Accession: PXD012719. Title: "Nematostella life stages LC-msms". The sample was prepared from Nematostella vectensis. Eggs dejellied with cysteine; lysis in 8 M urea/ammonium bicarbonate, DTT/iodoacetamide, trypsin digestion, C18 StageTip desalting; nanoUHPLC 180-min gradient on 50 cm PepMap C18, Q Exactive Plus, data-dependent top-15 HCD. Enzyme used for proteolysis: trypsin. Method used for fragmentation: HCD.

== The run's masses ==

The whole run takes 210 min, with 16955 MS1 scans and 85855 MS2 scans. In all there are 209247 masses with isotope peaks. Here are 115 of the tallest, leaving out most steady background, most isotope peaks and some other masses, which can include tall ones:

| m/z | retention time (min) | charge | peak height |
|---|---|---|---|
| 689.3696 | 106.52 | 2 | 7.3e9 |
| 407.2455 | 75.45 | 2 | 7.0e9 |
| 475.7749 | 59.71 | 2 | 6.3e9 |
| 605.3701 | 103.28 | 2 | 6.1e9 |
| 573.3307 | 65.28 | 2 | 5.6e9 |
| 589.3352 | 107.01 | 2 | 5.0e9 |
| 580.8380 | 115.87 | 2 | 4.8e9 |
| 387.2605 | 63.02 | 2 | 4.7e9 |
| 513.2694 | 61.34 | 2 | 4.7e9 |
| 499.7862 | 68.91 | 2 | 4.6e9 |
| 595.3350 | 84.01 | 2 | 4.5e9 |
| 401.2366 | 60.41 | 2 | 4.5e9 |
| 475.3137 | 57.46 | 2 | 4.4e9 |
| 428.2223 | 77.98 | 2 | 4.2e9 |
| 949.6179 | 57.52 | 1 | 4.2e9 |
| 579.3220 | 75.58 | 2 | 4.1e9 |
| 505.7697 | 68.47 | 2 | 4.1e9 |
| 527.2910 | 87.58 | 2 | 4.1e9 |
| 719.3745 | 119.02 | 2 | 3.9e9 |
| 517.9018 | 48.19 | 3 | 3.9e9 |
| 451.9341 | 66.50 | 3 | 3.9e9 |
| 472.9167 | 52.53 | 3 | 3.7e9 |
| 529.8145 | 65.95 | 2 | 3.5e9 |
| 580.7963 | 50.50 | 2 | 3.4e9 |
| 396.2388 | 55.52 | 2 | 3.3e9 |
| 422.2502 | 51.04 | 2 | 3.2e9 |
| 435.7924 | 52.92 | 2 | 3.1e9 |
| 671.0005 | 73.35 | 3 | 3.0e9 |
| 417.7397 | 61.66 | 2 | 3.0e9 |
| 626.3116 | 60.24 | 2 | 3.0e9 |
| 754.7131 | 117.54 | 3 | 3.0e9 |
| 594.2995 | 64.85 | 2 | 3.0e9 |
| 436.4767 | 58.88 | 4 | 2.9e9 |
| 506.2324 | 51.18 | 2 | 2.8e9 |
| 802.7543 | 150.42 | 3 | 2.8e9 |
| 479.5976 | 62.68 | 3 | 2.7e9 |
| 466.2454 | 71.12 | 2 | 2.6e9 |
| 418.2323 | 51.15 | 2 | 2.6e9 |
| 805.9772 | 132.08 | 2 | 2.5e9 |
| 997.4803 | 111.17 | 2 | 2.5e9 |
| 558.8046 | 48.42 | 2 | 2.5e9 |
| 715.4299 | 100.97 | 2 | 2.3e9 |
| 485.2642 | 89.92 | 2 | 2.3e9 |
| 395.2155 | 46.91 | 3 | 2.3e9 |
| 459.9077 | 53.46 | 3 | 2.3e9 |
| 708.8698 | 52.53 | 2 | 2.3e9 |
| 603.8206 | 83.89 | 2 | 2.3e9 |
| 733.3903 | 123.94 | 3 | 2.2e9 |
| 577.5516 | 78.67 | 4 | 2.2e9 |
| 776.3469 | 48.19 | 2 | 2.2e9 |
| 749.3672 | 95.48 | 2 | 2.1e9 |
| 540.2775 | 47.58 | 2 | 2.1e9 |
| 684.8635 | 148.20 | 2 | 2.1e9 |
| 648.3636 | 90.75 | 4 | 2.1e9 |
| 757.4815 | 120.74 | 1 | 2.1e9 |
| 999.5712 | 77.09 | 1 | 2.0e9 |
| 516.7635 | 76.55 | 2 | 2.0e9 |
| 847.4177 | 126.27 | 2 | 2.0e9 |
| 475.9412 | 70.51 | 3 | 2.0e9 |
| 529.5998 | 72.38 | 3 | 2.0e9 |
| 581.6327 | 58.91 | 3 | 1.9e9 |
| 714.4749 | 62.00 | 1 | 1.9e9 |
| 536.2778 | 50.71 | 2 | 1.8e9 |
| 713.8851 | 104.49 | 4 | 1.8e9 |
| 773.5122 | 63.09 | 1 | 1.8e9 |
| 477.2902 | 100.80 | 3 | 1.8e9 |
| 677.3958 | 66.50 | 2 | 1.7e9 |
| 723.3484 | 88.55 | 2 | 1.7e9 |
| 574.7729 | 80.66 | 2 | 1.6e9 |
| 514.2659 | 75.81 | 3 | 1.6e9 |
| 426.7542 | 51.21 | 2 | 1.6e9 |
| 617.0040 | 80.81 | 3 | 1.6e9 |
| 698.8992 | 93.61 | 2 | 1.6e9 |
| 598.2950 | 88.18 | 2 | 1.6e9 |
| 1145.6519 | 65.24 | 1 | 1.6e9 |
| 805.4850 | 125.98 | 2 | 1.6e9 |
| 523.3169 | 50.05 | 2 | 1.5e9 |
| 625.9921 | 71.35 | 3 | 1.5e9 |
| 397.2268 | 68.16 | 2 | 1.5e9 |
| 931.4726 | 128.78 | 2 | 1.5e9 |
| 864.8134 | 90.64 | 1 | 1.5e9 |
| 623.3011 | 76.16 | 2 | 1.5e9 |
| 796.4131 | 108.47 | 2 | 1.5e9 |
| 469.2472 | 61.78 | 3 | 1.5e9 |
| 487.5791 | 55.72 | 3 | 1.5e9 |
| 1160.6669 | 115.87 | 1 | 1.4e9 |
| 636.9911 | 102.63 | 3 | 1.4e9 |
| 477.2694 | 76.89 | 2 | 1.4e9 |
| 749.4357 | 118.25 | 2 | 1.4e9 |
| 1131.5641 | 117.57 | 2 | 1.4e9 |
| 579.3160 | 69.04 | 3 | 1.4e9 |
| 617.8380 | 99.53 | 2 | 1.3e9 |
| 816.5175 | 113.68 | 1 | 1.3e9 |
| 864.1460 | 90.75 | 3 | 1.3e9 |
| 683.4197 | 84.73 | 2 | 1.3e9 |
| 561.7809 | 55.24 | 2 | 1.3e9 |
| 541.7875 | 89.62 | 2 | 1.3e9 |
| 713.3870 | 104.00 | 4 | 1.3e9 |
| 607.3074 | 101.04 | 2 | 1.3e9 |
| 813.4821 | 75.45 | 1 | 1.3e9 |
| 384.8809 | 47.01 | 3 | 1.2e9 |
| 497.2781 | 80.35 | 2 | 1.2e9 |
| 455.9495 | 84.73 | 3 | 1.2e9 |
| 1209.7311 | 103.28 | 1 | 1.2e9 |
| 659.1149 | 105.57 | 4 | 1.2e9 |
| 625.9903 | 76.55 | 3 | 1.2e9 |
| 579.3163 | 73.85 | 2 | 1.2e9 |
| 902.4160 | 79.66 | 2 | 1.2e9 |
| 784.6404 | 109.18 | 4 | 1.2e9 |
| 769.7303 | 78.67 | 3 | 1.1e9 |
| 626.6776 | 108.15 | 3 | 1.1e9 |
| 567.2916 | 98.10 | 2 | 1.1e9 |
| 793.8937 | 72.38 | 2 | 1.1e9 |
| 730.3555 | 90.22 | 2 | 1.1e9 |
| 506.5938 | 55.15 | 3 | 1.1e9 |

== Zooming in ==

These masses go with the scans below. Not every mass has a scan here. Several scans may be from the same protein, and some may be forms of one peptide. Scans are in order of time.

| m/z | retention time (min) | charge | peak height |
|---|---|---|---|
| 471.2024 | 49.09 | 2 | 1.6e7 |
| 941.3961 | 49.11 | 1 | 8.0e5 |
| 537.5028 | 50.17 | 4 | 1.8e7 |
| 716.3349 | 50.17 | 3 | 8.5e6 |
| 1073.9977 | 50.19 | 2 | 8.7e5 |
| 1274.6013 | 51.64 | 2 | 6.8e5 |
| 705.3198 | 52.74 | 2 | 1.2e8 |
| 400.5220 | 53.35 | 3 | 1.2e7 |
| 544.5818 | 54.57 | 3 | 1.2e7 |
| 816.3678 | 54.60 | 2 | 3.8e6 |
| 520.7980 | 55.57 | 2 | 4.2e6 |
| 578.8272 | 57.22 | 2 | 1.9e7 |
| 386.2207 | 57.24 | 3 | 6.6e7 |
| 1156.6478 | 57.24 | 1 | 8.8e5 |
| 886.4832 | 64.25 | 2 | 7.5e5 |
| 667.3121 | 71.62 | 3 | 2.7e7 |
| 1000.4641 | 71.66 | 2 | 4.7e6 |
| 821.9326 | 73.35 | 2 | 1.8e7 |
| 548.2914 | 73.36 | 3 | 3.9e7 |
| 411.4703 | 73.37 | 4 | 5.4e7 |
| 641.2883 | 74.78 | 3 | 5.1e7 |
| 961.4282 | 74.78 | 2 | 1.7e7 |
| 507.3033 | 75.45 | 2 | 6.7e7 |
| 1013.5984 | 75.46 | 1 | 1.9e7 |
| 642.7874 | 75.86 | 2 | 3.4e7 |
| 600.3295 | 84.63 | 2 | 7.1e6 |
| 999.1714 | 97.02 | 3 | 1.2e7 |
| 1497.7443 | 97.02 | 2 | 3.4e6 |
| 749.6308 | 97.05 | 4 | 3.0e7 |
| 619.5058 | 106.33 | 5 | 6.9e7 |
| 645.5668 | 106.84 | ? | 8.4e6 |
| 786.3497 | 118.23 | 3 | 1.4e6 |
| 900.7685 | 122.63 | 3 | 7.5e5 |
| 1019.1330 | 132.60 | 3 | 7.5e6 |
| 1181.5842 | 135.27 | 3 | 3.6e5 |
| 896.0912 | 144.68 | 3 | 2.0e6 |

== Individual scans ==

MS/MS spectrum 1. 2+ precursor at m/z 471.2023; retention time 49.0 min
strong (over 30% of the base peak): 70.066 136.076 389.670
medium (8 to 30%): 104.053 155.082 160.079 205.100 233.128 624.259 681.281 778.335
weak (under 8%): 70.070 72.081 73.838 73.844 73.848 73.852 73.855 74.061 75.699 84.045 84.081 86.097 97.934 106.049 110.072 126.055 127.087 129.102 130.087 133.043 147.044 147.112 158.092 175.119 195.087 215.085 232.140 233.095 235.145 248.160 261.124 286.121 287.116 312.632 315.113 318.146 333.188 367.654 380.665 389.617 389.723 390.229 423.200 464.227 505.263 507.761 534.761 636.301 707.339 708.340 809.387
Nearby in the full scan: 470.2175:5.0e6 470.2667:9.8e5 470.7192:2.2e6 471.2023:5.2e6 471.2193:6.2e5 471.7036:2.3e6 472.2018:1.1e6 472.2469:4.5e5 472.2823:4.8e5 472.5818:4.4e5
Matched peaks: 175.12 y1 +R, 232.14 y2 +G, 333.19 y3 +T, 464.23 y4 +M, 624.26 y5 +C(+57.02), 312.63 y5++, 681.28 y6 +G, 778.34 y7 +P, 389.67 y7++, 261.12 b2 +YP, 318.15 b3 +G, 158.09 y1-NH3, 380.67 y7-H2O++, 233.13 a2, 127.09 internal PG-CO, 155.08 internal PG, 205.10 internal MT-CO, 215.09 internal MT-H2O, 233.10 internal MT, 315.11 internal PGC(+57.02), 70.07 imm. P, 74.06 imm. T, 104.05 imm. M, 133.04 imm. C(cam), 136.08 imm. Y
Possible sequences: {"YPGC(+57.02)MTGR": "99%"}
Protein: phosphoenolpyruvate carboxykinase (GTP) (NEMVEDRAFT_v1g166166, A7S416)

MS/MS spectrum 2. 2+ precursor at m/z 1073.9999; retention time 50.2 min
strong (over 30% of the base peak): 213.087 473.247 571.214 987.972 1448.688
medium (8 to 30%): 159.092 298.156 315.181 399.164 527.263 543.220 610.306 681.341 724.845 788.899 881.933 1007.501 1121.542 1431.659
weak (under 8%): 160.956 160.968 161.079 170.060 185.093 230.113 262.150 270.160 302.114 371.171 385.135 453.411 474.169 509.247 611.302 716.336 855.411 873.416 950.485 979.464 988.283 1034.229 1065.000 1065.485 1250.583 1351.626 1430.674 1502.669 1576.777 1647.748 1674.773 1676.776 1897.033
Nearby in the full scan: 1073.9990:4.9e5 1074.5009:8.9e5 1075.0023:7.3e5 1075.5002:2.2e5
Matched peaks: 262.15 y2 +SR, 473.25 y4 +PN, 610.31 y5 +H, 681.34 y6 +A, 950.49 y9 +PTA, 1007.50 y10 +G, 1121.54 y11 +N, 1250.58 y12 +E, 1351.63 y13 +T, 1448.69 y14 +P, 724.85 y14++, 1576.78 y15 +K, 788.90 y15++, 881.93 y16++ +W, 987.97 y18++ +PD, 385.14 b4, 571.21 b5 +W, 1430.67 y14-H2O, 1431.66 y14-NH3, 716.34 y14-NH3++, 873.42 y16-NH3++, 979.46 y18-NH3++, 543.22 a5, 1065.00 prec-H2O++, 1065.49 prec-NH3++, 185.09 internal DP-CO, 213.09 internal DP, 302.11 internal DW, 315.18 internal WK, 399.16 internal PDW, 527.26 internal PDWK, 159.09 imm. W
Possible sequences: {"GDPDWKPTENGPTAAHPNSR": "99%"}
Protein: phosphoenolpyruvate carboxykinase (GTP) (NEMVEDRAFT_v1g166166, A7S416)

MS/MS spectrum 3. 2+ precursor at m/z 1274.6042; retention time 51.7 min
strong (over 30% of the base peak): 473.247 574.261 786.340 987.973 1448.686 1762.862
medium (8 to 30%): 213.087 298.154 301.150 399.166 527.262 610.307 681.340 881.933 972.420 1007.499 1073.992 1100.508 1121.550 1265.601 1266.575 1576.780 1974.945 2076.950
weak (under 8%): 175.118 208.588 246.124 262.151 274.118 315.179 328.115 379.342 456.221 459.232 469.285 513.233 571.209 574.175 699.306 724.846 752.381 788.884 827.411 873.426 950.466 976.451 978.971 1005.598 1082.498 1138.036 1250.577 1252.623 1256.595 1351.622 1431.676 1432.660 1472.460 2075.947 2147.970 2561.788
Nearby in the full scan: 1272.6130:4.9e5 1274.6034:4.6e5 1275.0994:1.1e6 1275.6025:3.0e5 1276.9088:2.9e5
Against scan 2, the neutral mass is about 401.21 Da heavier. Recurring here: that scan's y12, y13, y14, y14++, y15, y15++, y16++ and y18++. Moved by the same mass: that scan's b4 to 786.34 (b7 here), b5 to 972.42 (b8 here).
Matched peaks: 175.12 y1 +R, 262.15 y2 +S, 473.25 y4 +PN, 610.31 y5 +H, 681.34 y6 +A, 752.38 y7 +A, 950.47 y9 +PT, 1007.50 y10 +G, 1121.55 y11 +N, 1250.58 y12 +E, 1351.62 y13 +T, 1448.69 y14 +P, 724.85 y14++, 1576.78 y15 +K, 788.88 y15++, 1762.86 y16 +W, 881.93 y16++, 1974.95 y18 +PD, 987.97 y18++, 1073.99 y20++ +GD, 1138.04 y21++ +K, 274.12 b2 +SW, 459.23 b4 +KG, 574.26 b5 +D, 786.34 b7 +PD, 972.42 b8 +W, 1100.51 b9 +K, 2075.95 b19, 456.22 y4-NH3, 1431.68 y14-NH3, 873.43 y16-NH3++, 978.97 y18-H2O++, 1082.50 b9-H2O, 246.12 a2, 1265.60 prec-H2O++, 213.09 internal DP, 301.15 internal KGD, 315.18 internal WK, 328.12 internal DPD, 399.17 internal PDW, 527.26 internal PDWK, 2076.95 b19 isotope
Possible sequences: {"SWKGDPDWKPTENGPTAAHPNSR": "99%"}
Protein: phosphoenolpyruvate carboxykinase (GTP) (NEMVEDRAFT_v1g166166, A7S416)

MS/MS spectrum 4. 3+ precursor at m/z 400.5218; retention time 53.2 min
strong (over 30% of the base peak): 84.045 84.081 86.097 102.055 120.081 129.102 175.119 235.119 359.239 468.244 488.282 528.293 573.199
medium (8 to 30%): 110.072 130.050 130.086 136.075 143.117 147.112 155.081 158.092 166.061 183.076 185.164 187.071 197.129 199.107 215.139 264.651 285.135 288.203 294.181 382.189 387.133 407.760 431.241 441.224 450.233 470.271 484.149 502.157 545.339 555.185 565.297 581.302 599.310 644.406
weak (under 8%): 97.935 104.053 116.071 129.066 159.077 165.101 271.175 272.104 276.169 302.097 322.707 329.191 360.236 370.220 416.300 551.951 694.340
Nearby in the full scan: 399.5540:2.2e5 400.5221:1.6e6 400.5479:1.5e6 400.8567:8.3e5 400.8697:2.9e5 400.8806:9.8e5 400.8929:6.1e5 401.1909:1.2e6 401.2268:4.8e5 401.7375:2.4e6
Matched peaks: 147.11 y1 +K, 294.18 y2 +F, 431.24 y3 +H, 528.29 y4 +P, 264.65 y4++, 272.10 b2 +C(+39.99)K, 387.13 b3 +D, 502.16 b4 +D, 573.20 b5 +A, 129.10 y1-H2O, 130.09 y1-NH3, 276.17 y2-H2O, 484.15 b4-H2O, 555.19 b5-H2O, 302.10 internal DDA, 382.19 internal PHF, 84.08 imm. K-NH3, 110.07 imm. H, 120.08 imm. F
Possible sequences: {"C(+39.99)KDDAVPHFK": "75%", "none of these": "25%"}
Protein: phosphoenolpyruvate carboxykinase (GTP) (NEMVEDRAFT_v1g166166, A7S416), if the peptide is right

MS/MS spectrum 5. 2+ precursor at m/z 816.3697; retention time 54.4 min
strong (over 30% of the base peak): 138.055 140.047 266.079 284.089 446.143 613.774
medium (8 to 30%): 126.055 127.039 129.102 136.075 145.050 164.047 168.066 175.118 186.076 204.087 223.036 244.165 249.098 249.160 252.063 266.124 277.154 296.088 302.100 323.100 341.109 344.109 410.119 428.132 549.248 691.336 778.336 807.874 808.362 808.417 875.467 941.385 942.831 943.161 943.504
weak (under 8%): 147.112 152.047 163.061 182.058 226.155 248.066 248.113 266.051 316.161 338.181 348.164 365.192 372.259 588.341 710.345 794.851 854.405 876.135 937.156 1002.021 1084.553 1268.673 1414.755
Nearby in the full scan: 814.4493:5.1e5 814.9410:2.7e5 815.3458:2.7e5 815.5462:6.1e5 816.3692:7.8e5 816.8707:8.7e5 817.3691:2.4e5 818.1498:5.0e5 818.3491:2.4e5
Matched peaks: 175.12 y1 +R, 778.34 y7, 941.39 y8 +Y, 549.25 y9++ +R, 613.77 y10++ +E, 277.15 b2 +LY, 691.34 b5 +EER, 854.41 b6 +Y, 316.16 y3-NH3, 249.16 a2, 136.08 imm. Y
Possible sequences: {"LYEERYPGC(+57.02)MTGR": "99%"}
Protein: phosphoenolpyruvate carboxykinase (GTP) (NEMVEDRAFT_v1g166166, A7S416)

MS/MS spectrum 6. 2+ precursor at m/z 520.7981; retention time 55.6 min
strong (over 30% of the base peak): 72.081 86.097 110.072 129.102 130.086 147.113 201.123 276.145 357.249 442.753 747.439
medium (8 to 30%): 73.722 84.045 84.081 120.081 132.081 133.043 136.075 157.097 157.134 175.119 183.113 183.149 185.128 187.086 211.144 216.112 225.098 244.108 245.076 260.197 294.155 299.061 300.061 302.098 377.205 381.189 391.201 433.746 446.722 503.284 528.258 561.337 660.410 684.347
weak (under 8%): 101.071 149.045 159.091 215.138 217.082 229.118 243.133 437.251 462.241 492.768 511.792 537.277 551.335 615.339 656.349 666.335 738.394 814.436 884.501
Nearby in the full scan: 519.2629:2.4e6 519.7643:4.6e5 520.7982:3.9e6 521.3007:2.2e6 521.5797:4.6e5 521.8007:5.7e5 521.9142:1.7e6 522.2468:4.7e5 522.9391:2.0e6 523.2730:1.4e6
Matched peaks: 147.11 y1 +K, 260.20 y2 +L, 357.25 y3 +P, 561.34 y5 +GF, 660.41 y6 +V, 747.44 y7 +S, 884.50 y8 +H, 442.75 y8++, 157.10 b2 +GV, 294.16 b3 +H, 381.19 b4 +S, 537.28 b6 +VG, 684.35 b7 +F, 391.20 b8++ +P, 130.09 y1-NH3, 433.75 y8-H2O++, 276.15 b3-H2O, 462.24 b5-H2O, 666.34 b7-H2O, 129.10 a2, 656.35 a7, 511.79 prec-H2O++, 183.15 internal PL-CO, 211.14 internal PL, 225.10 internal HS, 72.08 imm. V, 84.08 imm. K-NH3, 86.10 imm. L/I, 110.07 imm. H, 120.08 imm. F
Possible sequences: {"GVHSVGFPLK": "99%"}
Protein: phosphoenolpyruvate carboxykinase (GTP) (NEMVEDRAFT_v1g166166, A7S416)

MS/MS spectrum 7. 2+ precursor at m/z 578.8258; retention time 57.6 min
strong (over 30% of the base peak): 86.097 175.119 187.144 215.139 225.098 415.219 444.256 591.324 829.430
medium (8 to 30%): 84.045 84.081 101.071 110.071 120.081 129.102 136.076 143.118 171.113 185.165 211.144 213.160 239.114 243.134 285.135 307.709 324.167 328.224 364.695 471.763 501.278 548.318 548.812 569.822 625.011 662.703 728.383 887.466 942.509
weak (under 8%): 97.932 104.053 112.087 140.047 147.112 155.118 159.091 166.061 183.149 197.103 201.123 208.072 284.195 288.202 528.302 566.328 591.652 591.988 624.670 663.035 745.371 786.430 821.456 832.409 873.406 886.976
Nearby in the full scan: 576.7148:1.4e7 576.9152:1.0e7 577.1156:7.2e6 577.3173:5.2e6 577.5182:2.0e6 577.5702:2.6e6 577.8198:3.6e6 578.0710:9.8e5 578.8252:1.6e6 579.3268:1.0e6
Matched peaks: 175.12 y1 +R, 444.26 y4 +PAT, 591.32 y5 +F, 728.38 y6 +H, 364.70 y6++, 829.43 y7 +T, 415.22 y7++, 942.51 y8 +I, 471.76 y8++, 528.30 y9++ +L, 215.14 b2 +TL, 328.22 b3 +I, 566.33 b5 +TH, 548.32 b5-H2O, 187.14 a2, 569.82 prec-H2O++, 239.11 internal TH, 285.14 internal HF, 86.10 imm. L/I, 110.07 imm. H, 112.09 imm. R-NH3, 120.08 imm. F
Possible sequences: {"TLITHFPATR": "99%"}
Protein: phosphoenolpyruvate carboxykinase (GTP) (NEMVEDRAFT_v1g166166, A7S416)

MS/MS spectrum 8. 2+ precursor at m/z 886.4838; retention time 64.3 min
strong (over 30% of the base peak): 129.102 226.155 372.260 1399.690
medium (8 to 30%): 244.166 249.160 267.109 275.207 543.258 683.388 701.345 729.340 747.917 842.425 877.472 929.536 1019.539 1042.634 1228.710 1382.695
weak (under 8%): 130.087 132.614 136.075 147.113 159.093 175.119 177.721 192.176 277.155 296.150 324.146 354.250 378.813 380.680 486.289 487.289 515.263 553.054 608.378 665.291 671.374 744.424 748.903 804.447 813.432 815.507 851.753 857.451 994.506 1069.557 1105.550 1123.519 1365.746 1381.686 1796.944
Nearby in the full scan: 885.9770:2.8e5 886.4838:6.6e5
Matched peaks: 147.11 y1 +K, 275.21 y2 +K, 372.26 y3 +P, 487.29 y4 +D, 815.51 y7 +LSK, 929.54 y8 +N, 1042.63 y9 +L, 1228.71 y10 +W, 1365.75 y11 +H, 683.39 y11++, 747.92 y12++ +E, 804.45 y13++ +L, 277.16 b2 +YL, 543.26 b4 +EH, 729.34 b5 +W, 842.43 b6 +L, 1069.56 b8 +NL, 1399.69 b11 +SKD, 129.10 y1-H2O, 130.09 y1-NH3, 354.25 y3-H2O, 1381.69 b11-H2O, 1382.70 b11-NH3, 249.16 a2, 515.26 a4, 701.35 a5, 877.47 prec-NH3++, 226.16 internal PK, 267.11 internal EH, 296.15 internal HW-CO, 324.15 internal HW, 136.08 imm. Y, 159.09 imm. W
Possible sequences: {"YLEHWLNLSKDPKK selected as M+1": "99%"}
Protein: phosphoenolpyruvate carboxykinase (GTP) (NEMVEDRAFT_v1g166166, A7S416)

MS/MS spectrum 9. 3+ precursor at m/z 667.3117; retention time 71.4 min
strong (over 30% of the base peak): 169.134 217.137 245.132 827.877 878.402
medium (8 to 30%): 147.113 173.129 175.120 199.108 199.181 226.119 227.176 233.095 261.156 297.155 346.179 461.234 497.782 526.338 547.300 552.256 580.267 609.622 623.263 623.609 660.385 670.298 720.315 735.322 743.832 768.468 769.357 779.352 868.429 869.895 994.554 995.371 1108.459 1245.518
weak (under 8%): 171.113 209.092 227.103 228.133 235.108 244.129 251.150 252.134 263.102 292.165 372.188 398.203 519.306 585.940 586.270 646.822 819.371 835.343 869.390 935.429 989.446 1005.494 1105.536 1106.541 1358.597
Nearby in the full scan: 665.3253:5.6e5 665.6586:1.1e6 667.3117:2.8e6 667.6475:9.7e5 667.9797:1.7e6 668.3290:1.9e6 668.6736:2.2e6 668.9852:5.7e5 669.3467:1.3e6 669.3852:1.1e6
Matched peaks: 147.11 y1 +K, 261.16 y2 +N, 461.23 y4 +AE, 720.32 y7 +GSD, 835.34 y8 +D, 995.37 y9 +C(+57.02), 1108.46 y10 +I, 1245.52 y11 +H, 623.26 y11++, 1358.60 y12 +I, 743.83 y13++ +Q, 779.35 y14++ +A, 827.88 y15++ +P, 552.26 y15+++, 878.40 y16++ +T, 585.94 y16+++, 245.13 b2 +LM, 346.18 b3 +T, 244.13 y2-NH3, 372.19 y3-H2O, 735.32 y13-NH3++, 819.37 y15-NH3++, 869.39 y16-H2O++, 869.90 y16-NH3++, 217.14 a2, 171.11 internal TP-CO, 199.11 internal TP, 233.10 internal MT, 251.15 internal IH, 297.16 internal PAQ, 398.20 internal TPAQ, 547.30 internal PAQIH, 660.39 internal PAQIHI, 586.27 y16+++ isotope
Possible sequences: {"LMTPAQIHIC(+57.02)DGSDAENK": "99%"}
Protein: phosphoenolpyruvate carboxykinase (GTP) (NEMVEDRAFT_v1g166166, A7S416)

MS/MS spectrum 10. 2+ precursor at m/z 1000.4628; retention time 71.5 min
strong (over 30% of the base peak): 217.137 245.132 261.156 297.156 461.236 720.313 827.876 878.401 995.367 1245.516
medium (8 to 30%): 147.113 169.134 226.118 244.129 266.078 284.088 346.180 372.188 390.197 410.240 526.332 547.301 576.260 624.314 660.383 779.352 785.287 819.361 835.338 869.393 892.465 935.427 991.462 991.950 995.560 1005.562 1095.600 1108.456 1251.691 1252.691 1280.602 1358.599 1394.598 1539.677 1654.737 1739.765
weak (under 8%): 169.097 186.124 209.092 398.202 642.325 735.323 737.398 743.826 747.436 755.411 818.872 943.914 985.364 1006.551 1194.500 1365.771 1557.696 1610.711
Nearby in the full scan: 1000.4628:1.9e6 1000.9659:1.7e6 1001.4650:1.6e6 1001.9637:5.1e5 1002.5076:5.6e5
The same neutral mass as scan 9, in a different charge state and at about the same time. Shared peaks include that scan's y9, y10, y11, y12, y13++, y14++, y15++ and y16++.
Matched peaks: 147.11 y1 +K, 261.16 y2 +N, 390.20 y3 +E, 461.24 y4 +A, 576.26 y5 +D, 720.31 y7 +GS, 835.34 y8 +D, 995.37 y9 +C(+57.02), 1108.46 y10 +I, 1245.52 y11 +H, 1358.60 y12 +I, 743.83 y13++ +Q, 1557.70 y14 +A, 779.35 y14++, 1654.74 y15 +P, 827.88 y15++, 878.40 y16++ +T, 943.91 y17++ +M, 245.13 b2 +LM, 346.18 b3 +T, 642.33 b6 +PAQ, 755.41 b7 +I, 892.47 b8 +H, 1005.56 b9 +I, 1280.60 b11 +C(+57.02)D, 1539.68 b14 +GSD, 1610.71 b15 +A, 1739.77 b16 +E, 244.13 y2-NH3, 372.19 y3-H2O, 735.32 y13-NH3++, 818.87 y15-H2O++, 819.36 y15-NH3++, 869.39 y16-H2O++, 624.31 b6-H2O, 737.40 b7-H2O, 217.14 a2, 991.46 prec-H2O++, 991.95 prec-NH3++, 169.10 internal PA, 297.16 internal PAQ, 398.20 internal TPAQ, 410.24 internal PAQI, 547.30 internal PAQIH, 660.38 internal PAQIHI
Possible sequences: {"LMTPAQIHIC(+57.02)DGSDAENK": "99%"}
Protein: phosphoenolpyruvate carboxykinase (GTP) (NEMVEDRAFT_v1g166166, A7S416)

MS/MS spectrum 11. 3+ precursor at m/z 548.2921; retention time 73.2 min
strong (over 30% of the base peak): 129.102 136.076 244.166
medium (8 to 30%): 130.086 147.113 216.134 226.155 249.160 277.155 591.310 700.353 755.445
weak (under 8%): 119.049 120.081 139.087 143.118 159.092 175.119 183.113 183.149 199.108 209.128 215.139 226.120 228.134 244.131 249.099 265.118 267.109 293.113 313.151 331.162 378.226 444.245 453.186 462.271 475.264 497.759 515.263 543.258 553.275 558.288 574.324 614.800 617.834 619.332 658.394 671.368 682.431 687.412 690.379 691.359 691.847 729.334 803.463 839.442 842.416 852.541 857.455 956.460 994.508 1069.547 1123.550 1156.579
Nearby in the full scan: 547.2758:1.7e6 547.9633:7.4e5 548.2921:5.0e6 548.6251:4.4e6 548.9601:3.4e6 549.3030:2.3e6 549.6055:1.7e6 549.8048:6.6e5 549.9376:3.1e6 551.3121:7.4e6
Matched peaks: 147.11 y1 +K, 244.17 y2 +P, 574.32 y5 +SKD, 687.41 y6 +L, 619.33 y10++, 277.16 b2 +YL, 543.26 b4 +EH, 729.33 b5 +W, 842.42 b6 +L, 956.46 b7 +N, 1069.55 b8 +L, 1156.58 b9 +S, 700.35 b11++ +KD, 129.10 y1-H2O, 130.09 y1-NH3, 226.16 y2-H2O, 691.36 b11-H2O++, 691.85 b11-NH3++, 249.16 a2, 515.26 a4, 216.13 internal SK, 228.13 internal LN, 244.13 internal KD, 249.10 internal EH-H2O, 267.11 internal EH, 313.15 internal SKD-H2O, 331.16 internal SKD, 444.25 internal LSKD, 453.19 internal EHW, 136.08 imm. Y, 159.09 imm. W
Possible sequences: {"YLEHWLNLSKDPK": "99%"}
Protein: phosphoenolpyruvate carboxykinase (GTP) (NEMVEDRAFT_v1g166166, A7S416)

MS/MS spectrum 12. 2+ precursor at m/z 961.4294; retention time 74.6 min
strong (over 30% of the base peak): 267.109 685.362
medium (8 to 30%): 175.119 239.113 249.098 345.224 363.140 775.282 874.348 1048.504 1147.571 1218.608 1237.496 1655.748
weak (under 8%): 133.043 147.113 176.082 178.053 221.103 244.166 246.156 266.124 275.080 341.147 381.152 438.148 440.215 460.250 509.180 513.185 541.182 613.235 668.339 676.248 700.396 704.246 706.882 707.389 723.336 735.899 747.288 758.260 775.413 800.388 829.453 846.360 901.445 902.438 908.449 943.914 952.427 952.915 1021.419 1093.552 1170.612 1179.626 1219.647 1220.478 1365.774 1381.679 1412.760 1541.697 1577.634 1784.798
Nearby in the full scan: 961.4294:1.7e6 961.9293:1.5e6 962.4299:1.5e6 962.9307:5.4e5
Matched peaks: 175.12 y1 +R, 246.16 y2 +A, 345.22 y3 +V, 460.25 y4 +D, 685.36 y6 +PQ, 800.39 y7 +D, 901.45 y8 +T, 1048.50 y9 +F, 1147.57 y10 +V, 1218.61 y11 +A, 1381.68 y12 +Y, 1541.70 y13 +C(+57.02), 1655.75 y14 +N, 1784.80 y15 +E, 267.11 b2 +HE, 381.15 b3 +N, 541.18 b4 +C(+57.02), 704.25 b5 +Y, 775.28 b6 +A, 874.35 b7 +V, 1021.42 b8 +F, 1237.50 b10 +TD, 1577.63 b13 +PQD, 668.34 y6-NH3, 249.10 b2-H2O, 363.14 b3-H2O, 758.26 b6-NH3, 1220.48 b10-NH3, 239.11 a2, 513.19 a4, 676.25 a5, 747.29 a6, 846.36 a7, 952.43 prec-H2O++, 952.92 prec-NH3++, 275.08 internal NC(+57.02), 341.15 internal DPQ, 440.22 internal PQDV, 509.18 internal NC(+57.02)YA, 133.04 imm. C(cam)
Possible sequences: {"HENC(+57.02)YAVFTDPQDVAR": "99%"}
Protein: phosphoenolpyruvate carboxykinase (GTP) (NEMVEDRAFT_v1g166166, A7S416)

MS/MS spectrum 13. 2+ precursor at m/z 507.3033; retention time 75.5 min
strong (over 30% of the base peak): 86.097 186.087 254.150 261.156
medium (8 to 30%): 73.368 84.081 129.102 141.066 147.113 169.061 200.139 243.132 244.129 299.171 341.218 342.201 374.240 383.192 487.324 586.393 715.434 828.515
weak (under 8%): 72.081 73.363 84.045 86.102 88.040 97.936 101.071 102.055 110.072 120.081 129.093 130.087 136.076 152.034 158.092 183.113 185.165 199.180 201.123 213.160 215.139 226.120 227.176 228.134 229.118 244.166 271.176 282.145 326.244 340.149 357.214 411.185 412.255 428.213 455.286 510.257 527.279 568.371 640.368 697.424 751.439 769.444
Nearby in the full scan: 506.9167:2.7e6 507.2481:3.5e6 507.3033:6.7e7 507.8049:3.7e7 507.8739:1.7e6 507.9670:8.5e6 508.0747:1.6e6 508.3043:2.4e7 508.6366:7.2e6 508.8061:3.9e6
Matched peaks: 147.11 y1 +K, 261.16 y2 +N, 374.24 y3 +L, 487.32 y4 +L, 244.17 y4++, 586.39 y5 +V, 715.43 y6 +E, 828.52 y7 +I, 186.09 b2 +AN, 299.17 b3 +I, 428.21 b4 +E, 527.28 b5 +V, 640.37 b6 +L, 129.10 y1-H2O, 130.09 y1-NH3, 244.13 y2-NH3, 357.21 y3-NH3, 697.42 y6-H2O, 169.06 b2-NH3, 282.15 b3-NH3, 411.19 b4-NH3, 510.26 b5-NH3, 158.09 a2, 271.18 a3, 185.17 internal VL-CO, 199.18 internal LL-CO, 200.14 internal NI-CO, 201.12 internal EV-CO, 213.16 internal VL, 215.14 internal IE-CO, 227.18 internal LL, 228.13 internal NI, 229.12 internal EV, 243.13 internal IE, 326.24 internal VLL, 341.22 internal LLN, 342.20 internal IEV, 455.29 internal IEVL, 72.08 imm. V, 84.05 imm. E-H2O, 84.08 imm. K-NH3, 86.10 imm. L/I, 102.06 imm. E
Possible sequences: {"ANIEVLLNK": "99%"}
Protein: phosphoenolpyruvate carboxykinase (GTP) (NEMVEDRAFT_v1g166166, A7S416)

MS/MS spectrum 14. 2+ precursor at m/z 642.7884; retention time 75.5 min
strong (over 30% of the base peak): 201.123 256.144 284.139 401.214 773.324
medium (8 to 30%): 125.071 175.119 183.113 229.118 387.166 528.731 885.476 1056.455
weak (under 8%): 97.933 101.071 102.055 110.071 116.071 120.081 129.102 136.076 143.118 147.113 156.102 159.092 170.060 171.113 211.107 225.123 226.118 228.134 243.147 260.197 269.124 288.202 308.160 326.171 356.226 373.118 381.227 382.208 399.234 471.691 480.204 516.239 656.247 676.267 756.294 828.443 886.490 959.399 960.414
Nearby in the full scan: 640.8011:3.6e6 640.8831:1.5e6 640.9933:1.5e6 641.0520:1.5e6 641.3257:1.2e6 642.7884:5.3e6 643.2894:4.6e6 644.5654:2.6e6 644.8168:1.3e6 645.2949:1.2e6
Matched peaks: 175.12 y1 +R, 401.21 y3 +PE, 516.24 y4 +D, 676.27 y5 +C(+57.02), 773.32 y6 +P, 387.17 y6++, 959.40 y7 +W, 480.20 y7++, 1056.46 y8 +P, 528.73 y8++, 229.12 b2 +EV, 326.17 b3 +P, 756.29 y6-NH3, 471.69 y7-NH3++, 211.11 b2-H2O, 308.16 b3-H2O, 102.06 a1, 201.12 a2, 256.14 internal PW-CO, 284.14 internal PW, 373.12 internal PC(+57.02)D, 656.25 internal PWPC(+57.02)D, 159.09 imm. W
Possible sequences: {"EVPWPC(+57.02)DPER": "99%"}
Protein: phosphoenolpyruvate carboxykinase (GTP) (NEMVEDRAFT_v1g166166, A7S416)

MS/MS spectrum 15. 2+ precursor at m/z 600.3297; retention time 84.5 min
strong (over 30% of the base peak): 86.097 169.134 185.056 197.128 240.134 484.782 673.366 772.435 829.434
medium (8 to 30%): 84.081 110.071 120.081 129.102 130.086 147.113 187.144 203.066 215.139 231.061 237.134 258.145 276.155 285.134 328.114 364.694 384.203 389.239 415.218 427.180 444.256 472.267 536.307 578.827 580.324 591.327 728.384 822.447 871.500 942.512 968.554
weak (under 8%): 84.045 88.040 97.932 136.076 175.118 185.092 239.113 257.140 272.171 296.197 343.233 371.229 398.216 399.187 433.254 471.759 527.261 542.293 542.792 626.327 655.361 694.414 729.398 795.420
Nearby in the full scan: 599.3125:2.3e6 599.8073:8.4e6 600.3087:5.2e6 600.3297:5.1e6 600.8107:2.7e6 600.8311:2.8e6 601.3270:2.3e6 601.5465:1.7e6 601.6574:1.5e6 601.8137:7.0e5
Against scan 7, the neutral mass is about 43.01 Da heavier. The peaks in common include that scan's y4, y5, y6, y6++, y7, y7++, y8 and y8++. Moved by the same mass: that scan's b2 to 258.15, b3 to 371.23.
Matched peaks: 175.12 y1 +R, 444.26 y4 +PAT, 591.33 y5 +F, 728.38 y6 +H, 364.69 y6++, 829.43 y7 +T, 415.22 y7++, 942.51 y8 +I, 471.76 y8++, 258.15 b2 +(+43.01)-TL, 371.23 b3 +I, 240.13 b2-H2O, 343.23 a3, 86.10 imm. L/I, 110.07 imm. H, 120.08 imm. F
Possible sequences: {"(+43.01)-TLITHFPATR": "85%", "none of these": "15%"}
Protein: phosphoenolpyruvate carboxykinase (GTP) (NEMVEDRAFT_v1g166166, A7S416)

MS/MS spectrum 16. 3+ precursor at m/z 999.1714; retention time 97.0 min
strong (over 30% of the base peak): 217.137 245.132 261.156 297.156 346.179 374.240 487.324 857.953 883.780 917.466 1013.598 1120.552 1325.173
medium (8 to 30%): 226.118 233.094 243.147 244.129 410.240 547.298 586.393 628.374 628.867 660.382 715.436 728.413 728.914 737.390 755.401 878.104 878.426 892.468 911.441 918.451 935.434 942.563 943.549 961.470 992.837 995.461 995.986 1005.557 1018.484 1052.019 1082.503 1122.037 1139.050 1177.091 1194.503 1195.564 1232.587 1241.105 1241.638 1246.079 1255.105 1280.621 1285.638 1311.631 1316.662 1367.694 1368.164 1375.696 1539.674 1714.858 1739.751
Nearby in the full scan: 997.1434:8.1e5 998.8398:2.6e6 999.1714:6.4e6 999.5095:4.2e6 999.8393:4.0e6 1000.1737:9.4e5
Matched peaks: 261.16 y2 +NK, 374.24 y3 +L, 487.32 y4 +L, 586.39 y5 +V, 715.44 y6 +E, 942.56 y8 +NI, 1013.60 y9 +A, 628.37 y11++ +NK, 728.41 y13++ +AE, 857.95 y16++ +GSD, 1052.02 y19++ +IC(+57.02)D, 1120.55 y20++ +H, 1177.09 y21++ +I, 1325.17 y24++ +PAQ, 883.78 y24+++, 1375.70 y25++ +T, 917.47 y25+++, 245.13 b2 +LM, 346.18 b3 +T, 755.40 b7, 892.47 b8 +H, 1005.56 b9 +I, 1280.62 b11 +C(+57.02)D, 1539.67 b14 +GSD, 1739.75 b16 +AE, 1367.69 b25++, 243.15 y2-H2O, 244.13 y2-NH3, 1316.66 y24-NH3++, 737.39 b7-H2O, 1246.08 b23-NH3++, 217.14 a2, 992.84 prec-H2O+++, 233.09 internal MT, 297.16 internal PAQ, 410.24 internal PAQI, 547.30 internal PAQIH, 660.38 internal PAQIHI, 728.91 y13++ isotope
Possible sequences: {"LMTPAQIHIC(+57.02)DGSDAENKANIEVLLNK selected as M+1": "99%"}
Protein: phosphoenolpyruvate carboxykinase (GTP) (NEMVEDRAFT_v1g166166, A7S416)

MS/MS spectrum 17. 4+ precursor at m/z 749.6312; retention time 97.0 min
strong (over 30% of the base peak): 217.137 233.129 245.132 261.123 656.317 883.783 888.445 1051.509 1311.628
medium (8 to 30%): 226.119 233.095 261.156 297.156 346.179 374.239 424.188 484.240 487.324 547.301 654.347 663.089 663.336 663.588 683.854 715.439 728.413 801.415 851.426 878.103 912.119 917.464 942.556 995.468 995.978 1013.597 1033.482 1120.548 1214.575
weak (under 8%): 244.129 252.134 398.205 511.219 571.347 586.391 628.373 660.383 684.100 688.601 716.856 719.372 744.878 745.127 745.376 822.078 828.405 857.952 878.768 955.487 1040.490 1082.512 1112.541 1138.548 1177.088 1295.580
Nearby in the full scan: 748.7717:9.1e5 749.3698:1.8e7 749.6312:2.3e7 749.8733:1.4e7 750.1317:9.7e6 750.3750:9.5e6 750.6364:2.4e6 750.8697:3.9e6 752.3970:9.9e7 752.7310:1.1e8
Matched peaks: 261.16 y2 +NK, 374.24 y3 +L, 487.32 y4 +L, 586.39 y5 +V, 715.44 y6 +E, 942.56 y8 +NI, 1013.60 y9 +A, 571.35 y10++ +K, 628.37 y11++ +N, 728.41 y13++ +AE, 857.95 y16++ +GSD, 995.47 y18++ +C(+57.02)D, 1120.55 y20++ +HI, 1177.09 y21++ +I, 851.43 y23+++ +AQ, 883.78 y24+++ +P, 663.09 y24++++, 917.46 y25+++ +T, 245.13 b2 +LM, 346.18 b3 +T, 912.12 b25+++, 244.13 y2-NH3, 217.14 a2, 744.88 prec-H2O++++, 745.13 prec-NH3++++, 297.16 internal PAQ, 398.21 internal TPAQ, 547.30 internal PAQIH, 660.38 internal PAQIHI, 663.34 y24++++ isotope, 663.59 y24++++ 2nd isotope, 745.38 prec-NH3++++ isotope, 995.98 y18++ isotope
Possible sequences: {"LMTPAQIHIC(+57.02)DGSDAENKANIEVLLNK selected as M+1": "98%"}
Protein: phosphoenolpyruvate carboxykinase (GTP) (NEMVEDRAFT_v1g166166, A7S416)

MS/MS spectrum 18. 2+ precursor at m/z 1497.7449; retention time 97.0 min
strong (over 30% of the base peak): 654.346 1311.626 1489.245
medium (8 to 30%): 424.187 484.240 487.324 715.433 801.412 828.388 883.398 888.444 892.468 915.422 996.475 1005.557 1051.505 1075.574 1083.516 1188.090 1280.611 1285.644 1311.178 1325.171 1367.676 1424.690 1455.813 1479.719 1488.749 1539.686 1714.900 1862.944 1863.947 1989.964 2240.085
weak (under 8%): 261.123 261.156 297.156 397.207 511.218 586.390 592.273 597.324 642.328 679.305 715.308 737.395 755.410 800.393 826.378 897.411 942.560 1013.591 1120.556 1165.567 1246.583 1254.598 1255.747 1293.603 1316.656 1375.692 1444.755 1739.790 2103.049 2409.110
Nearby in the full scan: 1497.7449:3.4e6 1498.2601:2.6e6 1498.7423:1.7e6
Relative to scan 9, the neutral mass is about 994.56 Da heavier. Shared peaks include scan 9's y2. Shifted by that mass: that scan's y4 to 1455.81 (y13 here), y7 to 1714.90 (y16 here), y9 to 1989.96 (y18 here), y10 to 2103.05 (y19 here), y11 to 2240.09 (y20 here).
Matched peaks: 261.16 y2 +NK, 487.32 y4 +LL, 586.39 y5 +V, 715.43 y6 +E, 942.56 y8 +NI, 1013.59 y9 +A, 1255.75 y11 +NK, 1455.81 y13 +AE, 1714.90 y16 +GSD, 1989.96 y18 +C(+57.02)D, 2103.05 y19 +I, 2240.09 y20 +H, 1120.56 y20++, 1325.17 y24++, 1375.69 y25++ +T, 642.33 b6, 755.41 b7 +I, 892.47 b8 +H, 1005.56 b9 +I, 1165.57 b10 +C(+57.02), 1280.61 b11 +D, 1539.69 b14 +GSD, 1739.79 b16 +AE, 2409.11 b22, 1254.60 b23++ +V, 1367.68 b25++ +LL, 1316.66 y24-NH3++, 737.40 b7-H2O, 1488.75 prec-H2O++, 1489.25 prec-NH3++, 297.16 internal PAQ
Possible sequences: {"LMTPAQIHIC(+57.02)DGSDAENKANIEVLLNK": "90%"}
Protein: phosphoenolpyruvate carboxykinase (GTP) (NEMVEDRAFT_v1g166166, A7S416)

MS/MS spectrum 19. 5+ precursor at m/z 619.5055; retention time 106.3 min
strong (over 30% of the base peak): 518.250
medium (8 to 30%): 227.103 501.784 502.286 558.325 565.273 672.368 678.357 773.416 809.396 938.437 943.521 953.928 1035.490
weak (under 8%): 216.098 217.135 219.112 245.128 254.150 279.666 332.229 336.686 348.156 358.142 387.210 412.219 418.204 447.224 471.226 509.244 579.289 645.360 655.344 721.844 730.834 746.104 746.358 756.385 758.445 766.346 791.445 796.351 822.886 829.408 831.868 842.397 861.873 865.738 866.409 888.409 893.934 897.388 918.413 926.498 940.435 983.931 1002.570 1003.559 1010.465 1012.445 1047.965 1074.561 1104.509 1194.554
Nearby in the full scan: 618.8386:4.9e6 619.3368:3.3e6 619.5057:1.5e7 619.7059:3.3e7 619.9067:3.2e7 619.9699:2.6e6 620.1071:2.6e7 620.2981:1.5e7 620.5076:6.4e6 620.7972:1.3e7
Matched peaks: 332.23 y3 +GKK, 558.33 y5 +PE, 279.67 y5++, 672.37 y6 +N, 336.69 y6++, 773.42 y7 +T, 387.21 y7++, 943.52 y9 +GL, 1074.56 y10 +M, 893.93 y16++, 865.74 y23+++, 1194.55 b11, 822.89 b15++, 888.41 b16++ +M, 953.93 b17++ +M, 1010.47 b18++ +I, 1104.51 b20++ +MG, 940.44 b26+++, 655.34 y6-NH3, 756.39 y7-NH3, 926.50 y9-NH3, 254.15 b3-H2O, 412.22 internal PEGK
Possible sequences: {"IASNIAHDEGWLAEHMMIMGLTNPEGKK": "99%"}
Protein: phosphoenolpyruvate carboxykinase (GTP) (NEMVEDRAFT_v1g166166, A7S416)
Further peaks fit a co-eluting peptide: GFPEMLFQDR, charge 2, m/z 620.30; its peaks: 418.20 y3, 565.27 y4, 678.36 y5, 809.40 y6, 938.44 y7, 1035.49 y8

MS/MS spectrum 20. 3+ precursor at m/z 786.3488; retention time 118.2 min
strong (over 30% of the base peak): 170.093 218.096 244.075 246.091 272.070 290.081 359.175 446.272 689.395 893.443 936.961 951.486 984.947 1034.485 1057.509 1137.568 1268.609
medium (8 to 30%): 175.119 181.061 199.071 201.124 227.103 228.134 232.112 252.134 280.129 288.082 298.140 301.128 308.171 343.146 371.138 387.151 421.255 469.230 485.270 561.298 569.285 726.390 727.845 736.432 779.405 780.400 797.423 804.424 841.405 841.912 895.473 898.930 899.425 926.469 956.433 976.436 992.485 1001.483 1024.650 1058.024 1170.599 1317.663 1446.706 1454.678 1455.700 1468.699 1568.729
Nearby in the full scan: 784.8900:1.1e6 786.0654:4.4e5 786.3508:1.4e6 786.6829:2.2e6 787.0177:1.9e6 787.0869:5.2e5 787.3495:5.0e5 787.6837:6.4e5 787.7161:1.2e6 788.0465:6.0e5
Matched peaks: 175.12 y1 +R, 446.27 y4 +GTL, 561.30 y5 +D, 689.40 y6 +K, 804.42 y7 +D, 951.49 y8 +F, 1137.57 y9 +W, 569.29 y9++, 1268.61 y10 +M, 1454.68 y11 +W, 727.85 y11++, 1568.73 y12 +N, 841.41 y13++ +I, 898.93 y14++ +D, 956.43 y15++ +D, 984.95 y16++ +G, 1034.49 y17++ +V, 290.08 b2 +EC(+57.02), 976.44 y16-NH3++, 272.07 b2-H2O, 371.14 b3-H2O, 228.13 internal IN, 288.08 internal GDD, 301.13 internal NW, 387.15 internal VGDD, 841.91 y13++ isotope, 899.43 y14++ isotope
Possible sequences: {"EC(+57.02)VGDDINWMWFDKDGTLR": "99%"}
Protein: phosphoenolpyruvate carboxykinase (GTP) (NEMVEDRAFT_v1g166166, A7S416)

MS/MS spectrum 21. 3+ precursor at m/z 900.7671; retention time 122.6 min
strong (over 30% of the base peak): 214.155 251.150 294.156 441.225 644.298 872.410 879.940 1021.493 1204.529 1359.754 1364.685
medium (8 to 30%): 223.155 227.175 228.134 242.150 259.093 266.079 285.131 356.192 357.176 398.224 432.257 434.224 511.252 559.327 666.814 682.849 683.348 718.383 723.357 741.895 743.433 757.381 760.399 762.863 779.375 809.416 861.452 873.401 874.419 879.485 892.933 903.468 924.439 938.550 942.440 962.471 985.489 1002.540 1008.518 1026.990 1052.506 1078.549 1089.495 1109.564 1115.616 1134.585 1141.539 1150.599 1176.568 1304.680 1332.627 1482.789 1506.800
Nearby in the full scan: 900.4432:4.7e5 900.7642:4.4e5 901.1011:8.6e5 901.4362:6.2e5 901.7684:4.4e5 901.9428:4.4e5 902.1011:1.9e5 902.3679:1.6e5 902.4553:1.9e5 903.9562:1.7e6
Matched peaks: 559.33 y5, 760.40 y7 +SN, 861.45 y8 +T, 1008.52 y9 +F, 1109.56 y10 +T, 1364.69 y13 +PGT, 682.85 y13++, 762.86 y14++ +C(+57.02), 242.15 b2 +(+57.02)-AI, 356.19 b3 +N, 873.40 b8, 1176.57 b11 +FGV, 214.16 a2, 683.35 y13++ isotope
Possible sequences: {"(+57.02)-AINPESGFFGVC(+57.02)PGTTFTSNPIAMK": "35%", "none of these": "65%"}
Protein: phosphoenolpyruvate carboxykinase (GTP) (NEMVEDRAFT_v1g166166, A7S416), if the peptide is right

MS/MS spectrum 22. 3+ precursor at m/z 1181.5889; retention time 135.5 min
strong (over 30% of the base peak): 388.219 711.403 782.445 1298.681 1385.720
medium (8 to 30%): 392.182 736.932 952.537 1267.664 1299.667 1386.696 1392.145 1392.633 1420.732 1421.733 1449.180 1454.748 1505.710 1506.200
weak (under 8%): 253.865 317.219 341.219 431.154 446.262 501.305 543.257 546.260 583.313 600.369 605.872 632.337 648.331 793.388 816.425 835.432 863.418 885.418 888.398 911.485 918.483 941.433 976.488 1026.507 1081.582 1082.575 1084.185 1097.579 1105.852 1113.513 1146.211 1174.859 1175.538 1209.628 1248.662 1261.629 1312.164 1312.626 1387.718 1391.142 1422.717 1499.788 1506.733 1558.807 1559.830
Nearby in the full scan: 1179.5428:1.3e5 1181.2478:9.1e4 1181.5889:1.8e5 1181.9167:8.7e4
Matched peaks: 317.22 y3 +GIK, 446.26 y4 +E, 711.40 y7 +PPA, 782.45 y8 +A, 952.54 y10 +GL, 1081.58 y11 +E, 1267.66 y12 +W, 648.33 b11++, 816.43 b7-H2O
Possible sequences: {"TFQKDTIFTNVAVTSDGDFWWEGLAPPAEGIK selected as M+2": "90%"}
Protein: phosphoenolpyruvate carboxykinase (GTP) (NEMVEDRAFT_v1g166166, A7S416)

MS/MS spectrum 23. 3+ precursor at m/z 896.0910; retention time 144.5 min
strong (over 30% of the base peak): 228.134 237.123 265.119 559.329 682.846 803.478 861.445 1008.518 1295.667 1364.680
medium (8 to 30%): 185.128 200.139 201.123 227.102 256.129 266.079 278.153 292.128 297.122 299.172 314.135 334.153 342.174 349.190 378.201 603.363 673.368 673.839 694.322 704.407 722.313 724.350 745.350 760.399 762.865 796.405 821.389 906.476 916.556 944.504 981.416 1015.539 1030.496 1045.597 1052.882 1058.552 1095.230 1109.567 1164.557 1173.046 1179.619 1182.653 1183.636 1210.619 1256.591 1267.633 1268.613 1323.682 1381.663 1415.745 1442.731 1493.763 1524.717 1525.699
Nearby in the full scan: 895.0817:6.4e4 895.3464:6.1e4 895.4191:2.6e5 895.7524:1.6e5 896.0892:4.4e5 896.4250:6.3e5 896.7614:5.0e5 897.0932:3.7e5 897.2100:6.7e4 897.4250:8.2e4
Matched peaks: 278.15 y2 +MK, 349.19 y3 +A, 559.33 y5 +PI, 673.37 y6 +N, 760.40 y7 +S, 861.45 y8 +T, 1008.52 y9 +F, 1109.57 y10 +T, 1210.62 y11 +T, 1267.63 y12 +G, 1364.68 y13 +P, 682.85 y13++, 1524.72 y14 +C(+57.02), 762.87 y14++, 1173.05 y22++, 228.13 b2 +(+43.01)-AI, 342.17 b3 +N, 673.84 y13-H2O++, 694.32 b7-H2O, 200.14 a2, 185.13 internal IA, 227.10 internal PE, 256.13 internal PGT, 292.13 internal SGF, 314.14 internal PES
Possible sequences: {"(+43.01)-AINPESGFFGVC(+57.02)PGTTFTSNPIAMK": "75%", "none of these": "25%"}
Protein: phosphoenolpyruvate carboxykinase (GTP) (NEMVEDRAFT_v1g166166, A7S416), if the peptide is right

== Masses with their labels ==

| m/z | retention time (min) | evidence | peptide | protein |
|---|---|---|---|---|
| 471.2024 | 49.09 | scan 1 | YPGC(+57.02)MTGR | phosphoenolpyruvate carboxykinase (GTP) (A7S416) |
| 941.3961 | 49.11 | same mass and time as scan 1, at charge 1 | YPGC(+57.02)MTGR | phosphoenolpyruvate carboxykinase (GTP) (A7S416) |
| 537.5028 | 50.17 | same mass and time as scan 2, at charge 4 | GDPDWKPTENGPTAAHPNSR | phosphoenolpyruvate carboxykinase (GTP) (A7S416) |
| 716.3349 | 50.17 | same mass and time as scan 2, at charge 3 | GDPDWKPTENGPTAAHPNSR | phosphoenolpyruvate carboxykinase (GTP) (A7S416) |
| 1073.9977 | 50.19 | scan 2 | GDPDWKPTENGPTAAHPNSR | phosphoenolpyruvate carboxykinase (GTP) (A7S416) |
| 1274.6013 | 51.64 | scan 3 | SWKGDPDWKPTENGPTAAHPNSR | phosphoenolpyruvate carboxykinase (GTP) (A7S416) |
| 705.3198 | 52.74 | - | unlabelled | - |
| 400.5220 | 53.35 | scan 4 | C(+39.99)KDDAVPHFK (uncertain) | phosphoenolpyruvate carboxykinase (GTP) (A7S416), if the peptide is right |
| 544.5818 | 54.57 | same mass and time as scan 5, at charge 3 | LYEERYPGC(+57.02)MTGR | phosphoenolpyruvate carboxykinase (GTP) (A7S416) |
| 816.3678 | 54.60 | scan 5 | LYEERYPGC(+57.02)MTGR | phosphoenolpyruvate carboxykinase (GTP) (A7S416) |
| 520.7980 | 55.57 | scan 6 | GVHSVGFPLK | phosphoenolpyruvate carboxykinase (GTP) (A7S416) |
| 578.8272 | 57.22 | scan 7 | TLITHFPATR | phosphoenolpyruvate carboxykinase (GTP) (A7S416) |
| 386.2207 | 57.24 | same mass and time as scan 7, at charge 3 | TLITHFPATR | phosphoenolpyruvate carboxykinase (GTP) (A7S416) |
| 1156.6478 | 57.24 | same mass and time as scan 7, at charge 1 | TLITHFPATR | phosphoenolpyruvate carboxykinase (GTP) (A7S416) |
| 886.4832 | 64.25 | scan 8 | YLEHWLNLSKDPKK selected as M+1 | phosphoenolpyruvate carboxykinase (GTP) (A7S416) |
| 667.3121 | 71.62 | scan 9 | LMTPAQIHIC(+57.02)DGSDAENK | phosphoenolpyruvate carboxykinase (GTP) (A7S416) |
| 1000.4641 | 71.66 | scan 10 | LMTPAQIHIC(+57.02)DGSDAENK | phosphoenolpyruvate carboxykinase (GTP) (A7S416) |
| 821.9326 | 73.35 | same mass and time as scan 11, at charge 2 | YLEHWLNLSKDPK | phosphoenolpyruvate carboxykinase (GTP) (A7S416) |
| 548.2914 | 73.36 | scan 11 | YLEHWLNLSKDPK | phosphoenolpyruvate carboxykinase (GTP) (A7S416) |
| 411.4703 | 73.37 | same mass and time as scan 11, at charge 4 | YLEHWLNLSKDPK | phosphoenolpyruvate carboxykinase (GTP) (A7S416) |
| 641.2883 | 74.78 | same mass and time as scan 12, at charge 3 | HENC(+57.02)YAVFTDPQDVAR | phosphoenolpyruvate carboxykinase (GTP) (A7S416) |
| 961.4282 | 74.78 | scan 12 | HENC(+57.02)YAVFTDPQDVAR | phosphoenolpyruvate carboxykinase (GTP) (A7S416) |
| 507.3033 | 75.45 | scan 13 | ANIEVLLNK | phosphoenolpyruvate carboxykinase (GTP) (A7S416) |
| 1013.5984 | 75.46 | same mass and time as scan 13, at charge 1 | ANIEVLLNK | phosphoenolpyruvate carboxykinase (GTP) (A7S416) |
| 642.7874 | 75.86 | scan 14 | EVPWPC(+57.02)DPER | phosphoenolpyruvate carboxykinase (GTP) (A7S416) |
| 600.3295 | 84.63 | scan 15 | (+43.01)-TLITHFPATR | phosphoenolpyruvate carboxykinase (GTP) (A7S416) |
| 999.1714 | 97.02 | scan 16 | LMTPAQIHIC(+57.02)DGSDAENKANIEVLLNK selected as M+1 | phosphoenolpyruvate carboxykinase (GTP) (A7S416) |
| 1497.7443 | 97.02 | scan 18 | LMTPAQIHIC(+57.02)DGSDAENKANIEVLLNK | phosphoenolpyruvate carboxykinase (GTP) (A7S416) |
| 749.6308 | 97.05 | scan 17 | LMTPAQIHIC(+57.02)DGSDAENKANIEVLLNK selected as M+1 | phosphoenolpyruvate carboxykinase (GTP) (A7S416) |
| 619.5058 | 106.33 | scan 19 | IASNIAHDEGWLAEHMMIMGLTNPEGKK | phosphoenolpyruvate carboxykinase (GTP) (A7S416) |
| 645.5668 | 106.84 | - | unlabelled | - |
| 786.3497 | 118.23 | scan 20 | EC(+57.02)VGDDINWMWFDKDGTLR | phosphoenolpyruvate carboxykinase (GTP) (A7S416) |
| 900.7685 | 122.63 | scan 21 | (+57.02)-AINPESGFFGVC(+57.02)PGTTFTSNPIAMK (only a guess) | phosphoenolpyruvate carboxykinase (GTP) (A7S416), if the peptide is right |
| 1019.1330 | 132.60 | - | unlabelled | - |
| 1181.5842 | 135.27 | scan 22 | TFQKDTIFTNVAVTSDGDFWWEGLAPPAEGIK selected as M+2 | phosphoenolpyruvate carboxykinase (GTP) (A7S416) |
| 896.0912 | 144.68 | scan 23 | (+43.01)-AINPESGFFGVC(+57.02)PGTTFTSNPIAMK (uncertain) | phosphoenolpyruvate carboxykinase (GTP) (A7S416), if the peptide is right |

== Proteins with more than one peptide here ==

- Scans 1, 2, 3, 5, 6, 7, 8, 9, 10, 11, 12, 13, 14, 15, 16, 17, 18, 19, 20 and 22: 16 peptides of phosphoenolpyruvate carboxykinase (GTP) (NEMVEDRAFT_v1g166166, A7S416). These scans cover residues 28-54, 63-78, 117-129, 184-193, 198-217, 241-268, 297-315, 341-372, 375-397 and 485-498 of its 619 residues. Scans 4, 21 and 23 may belong here too.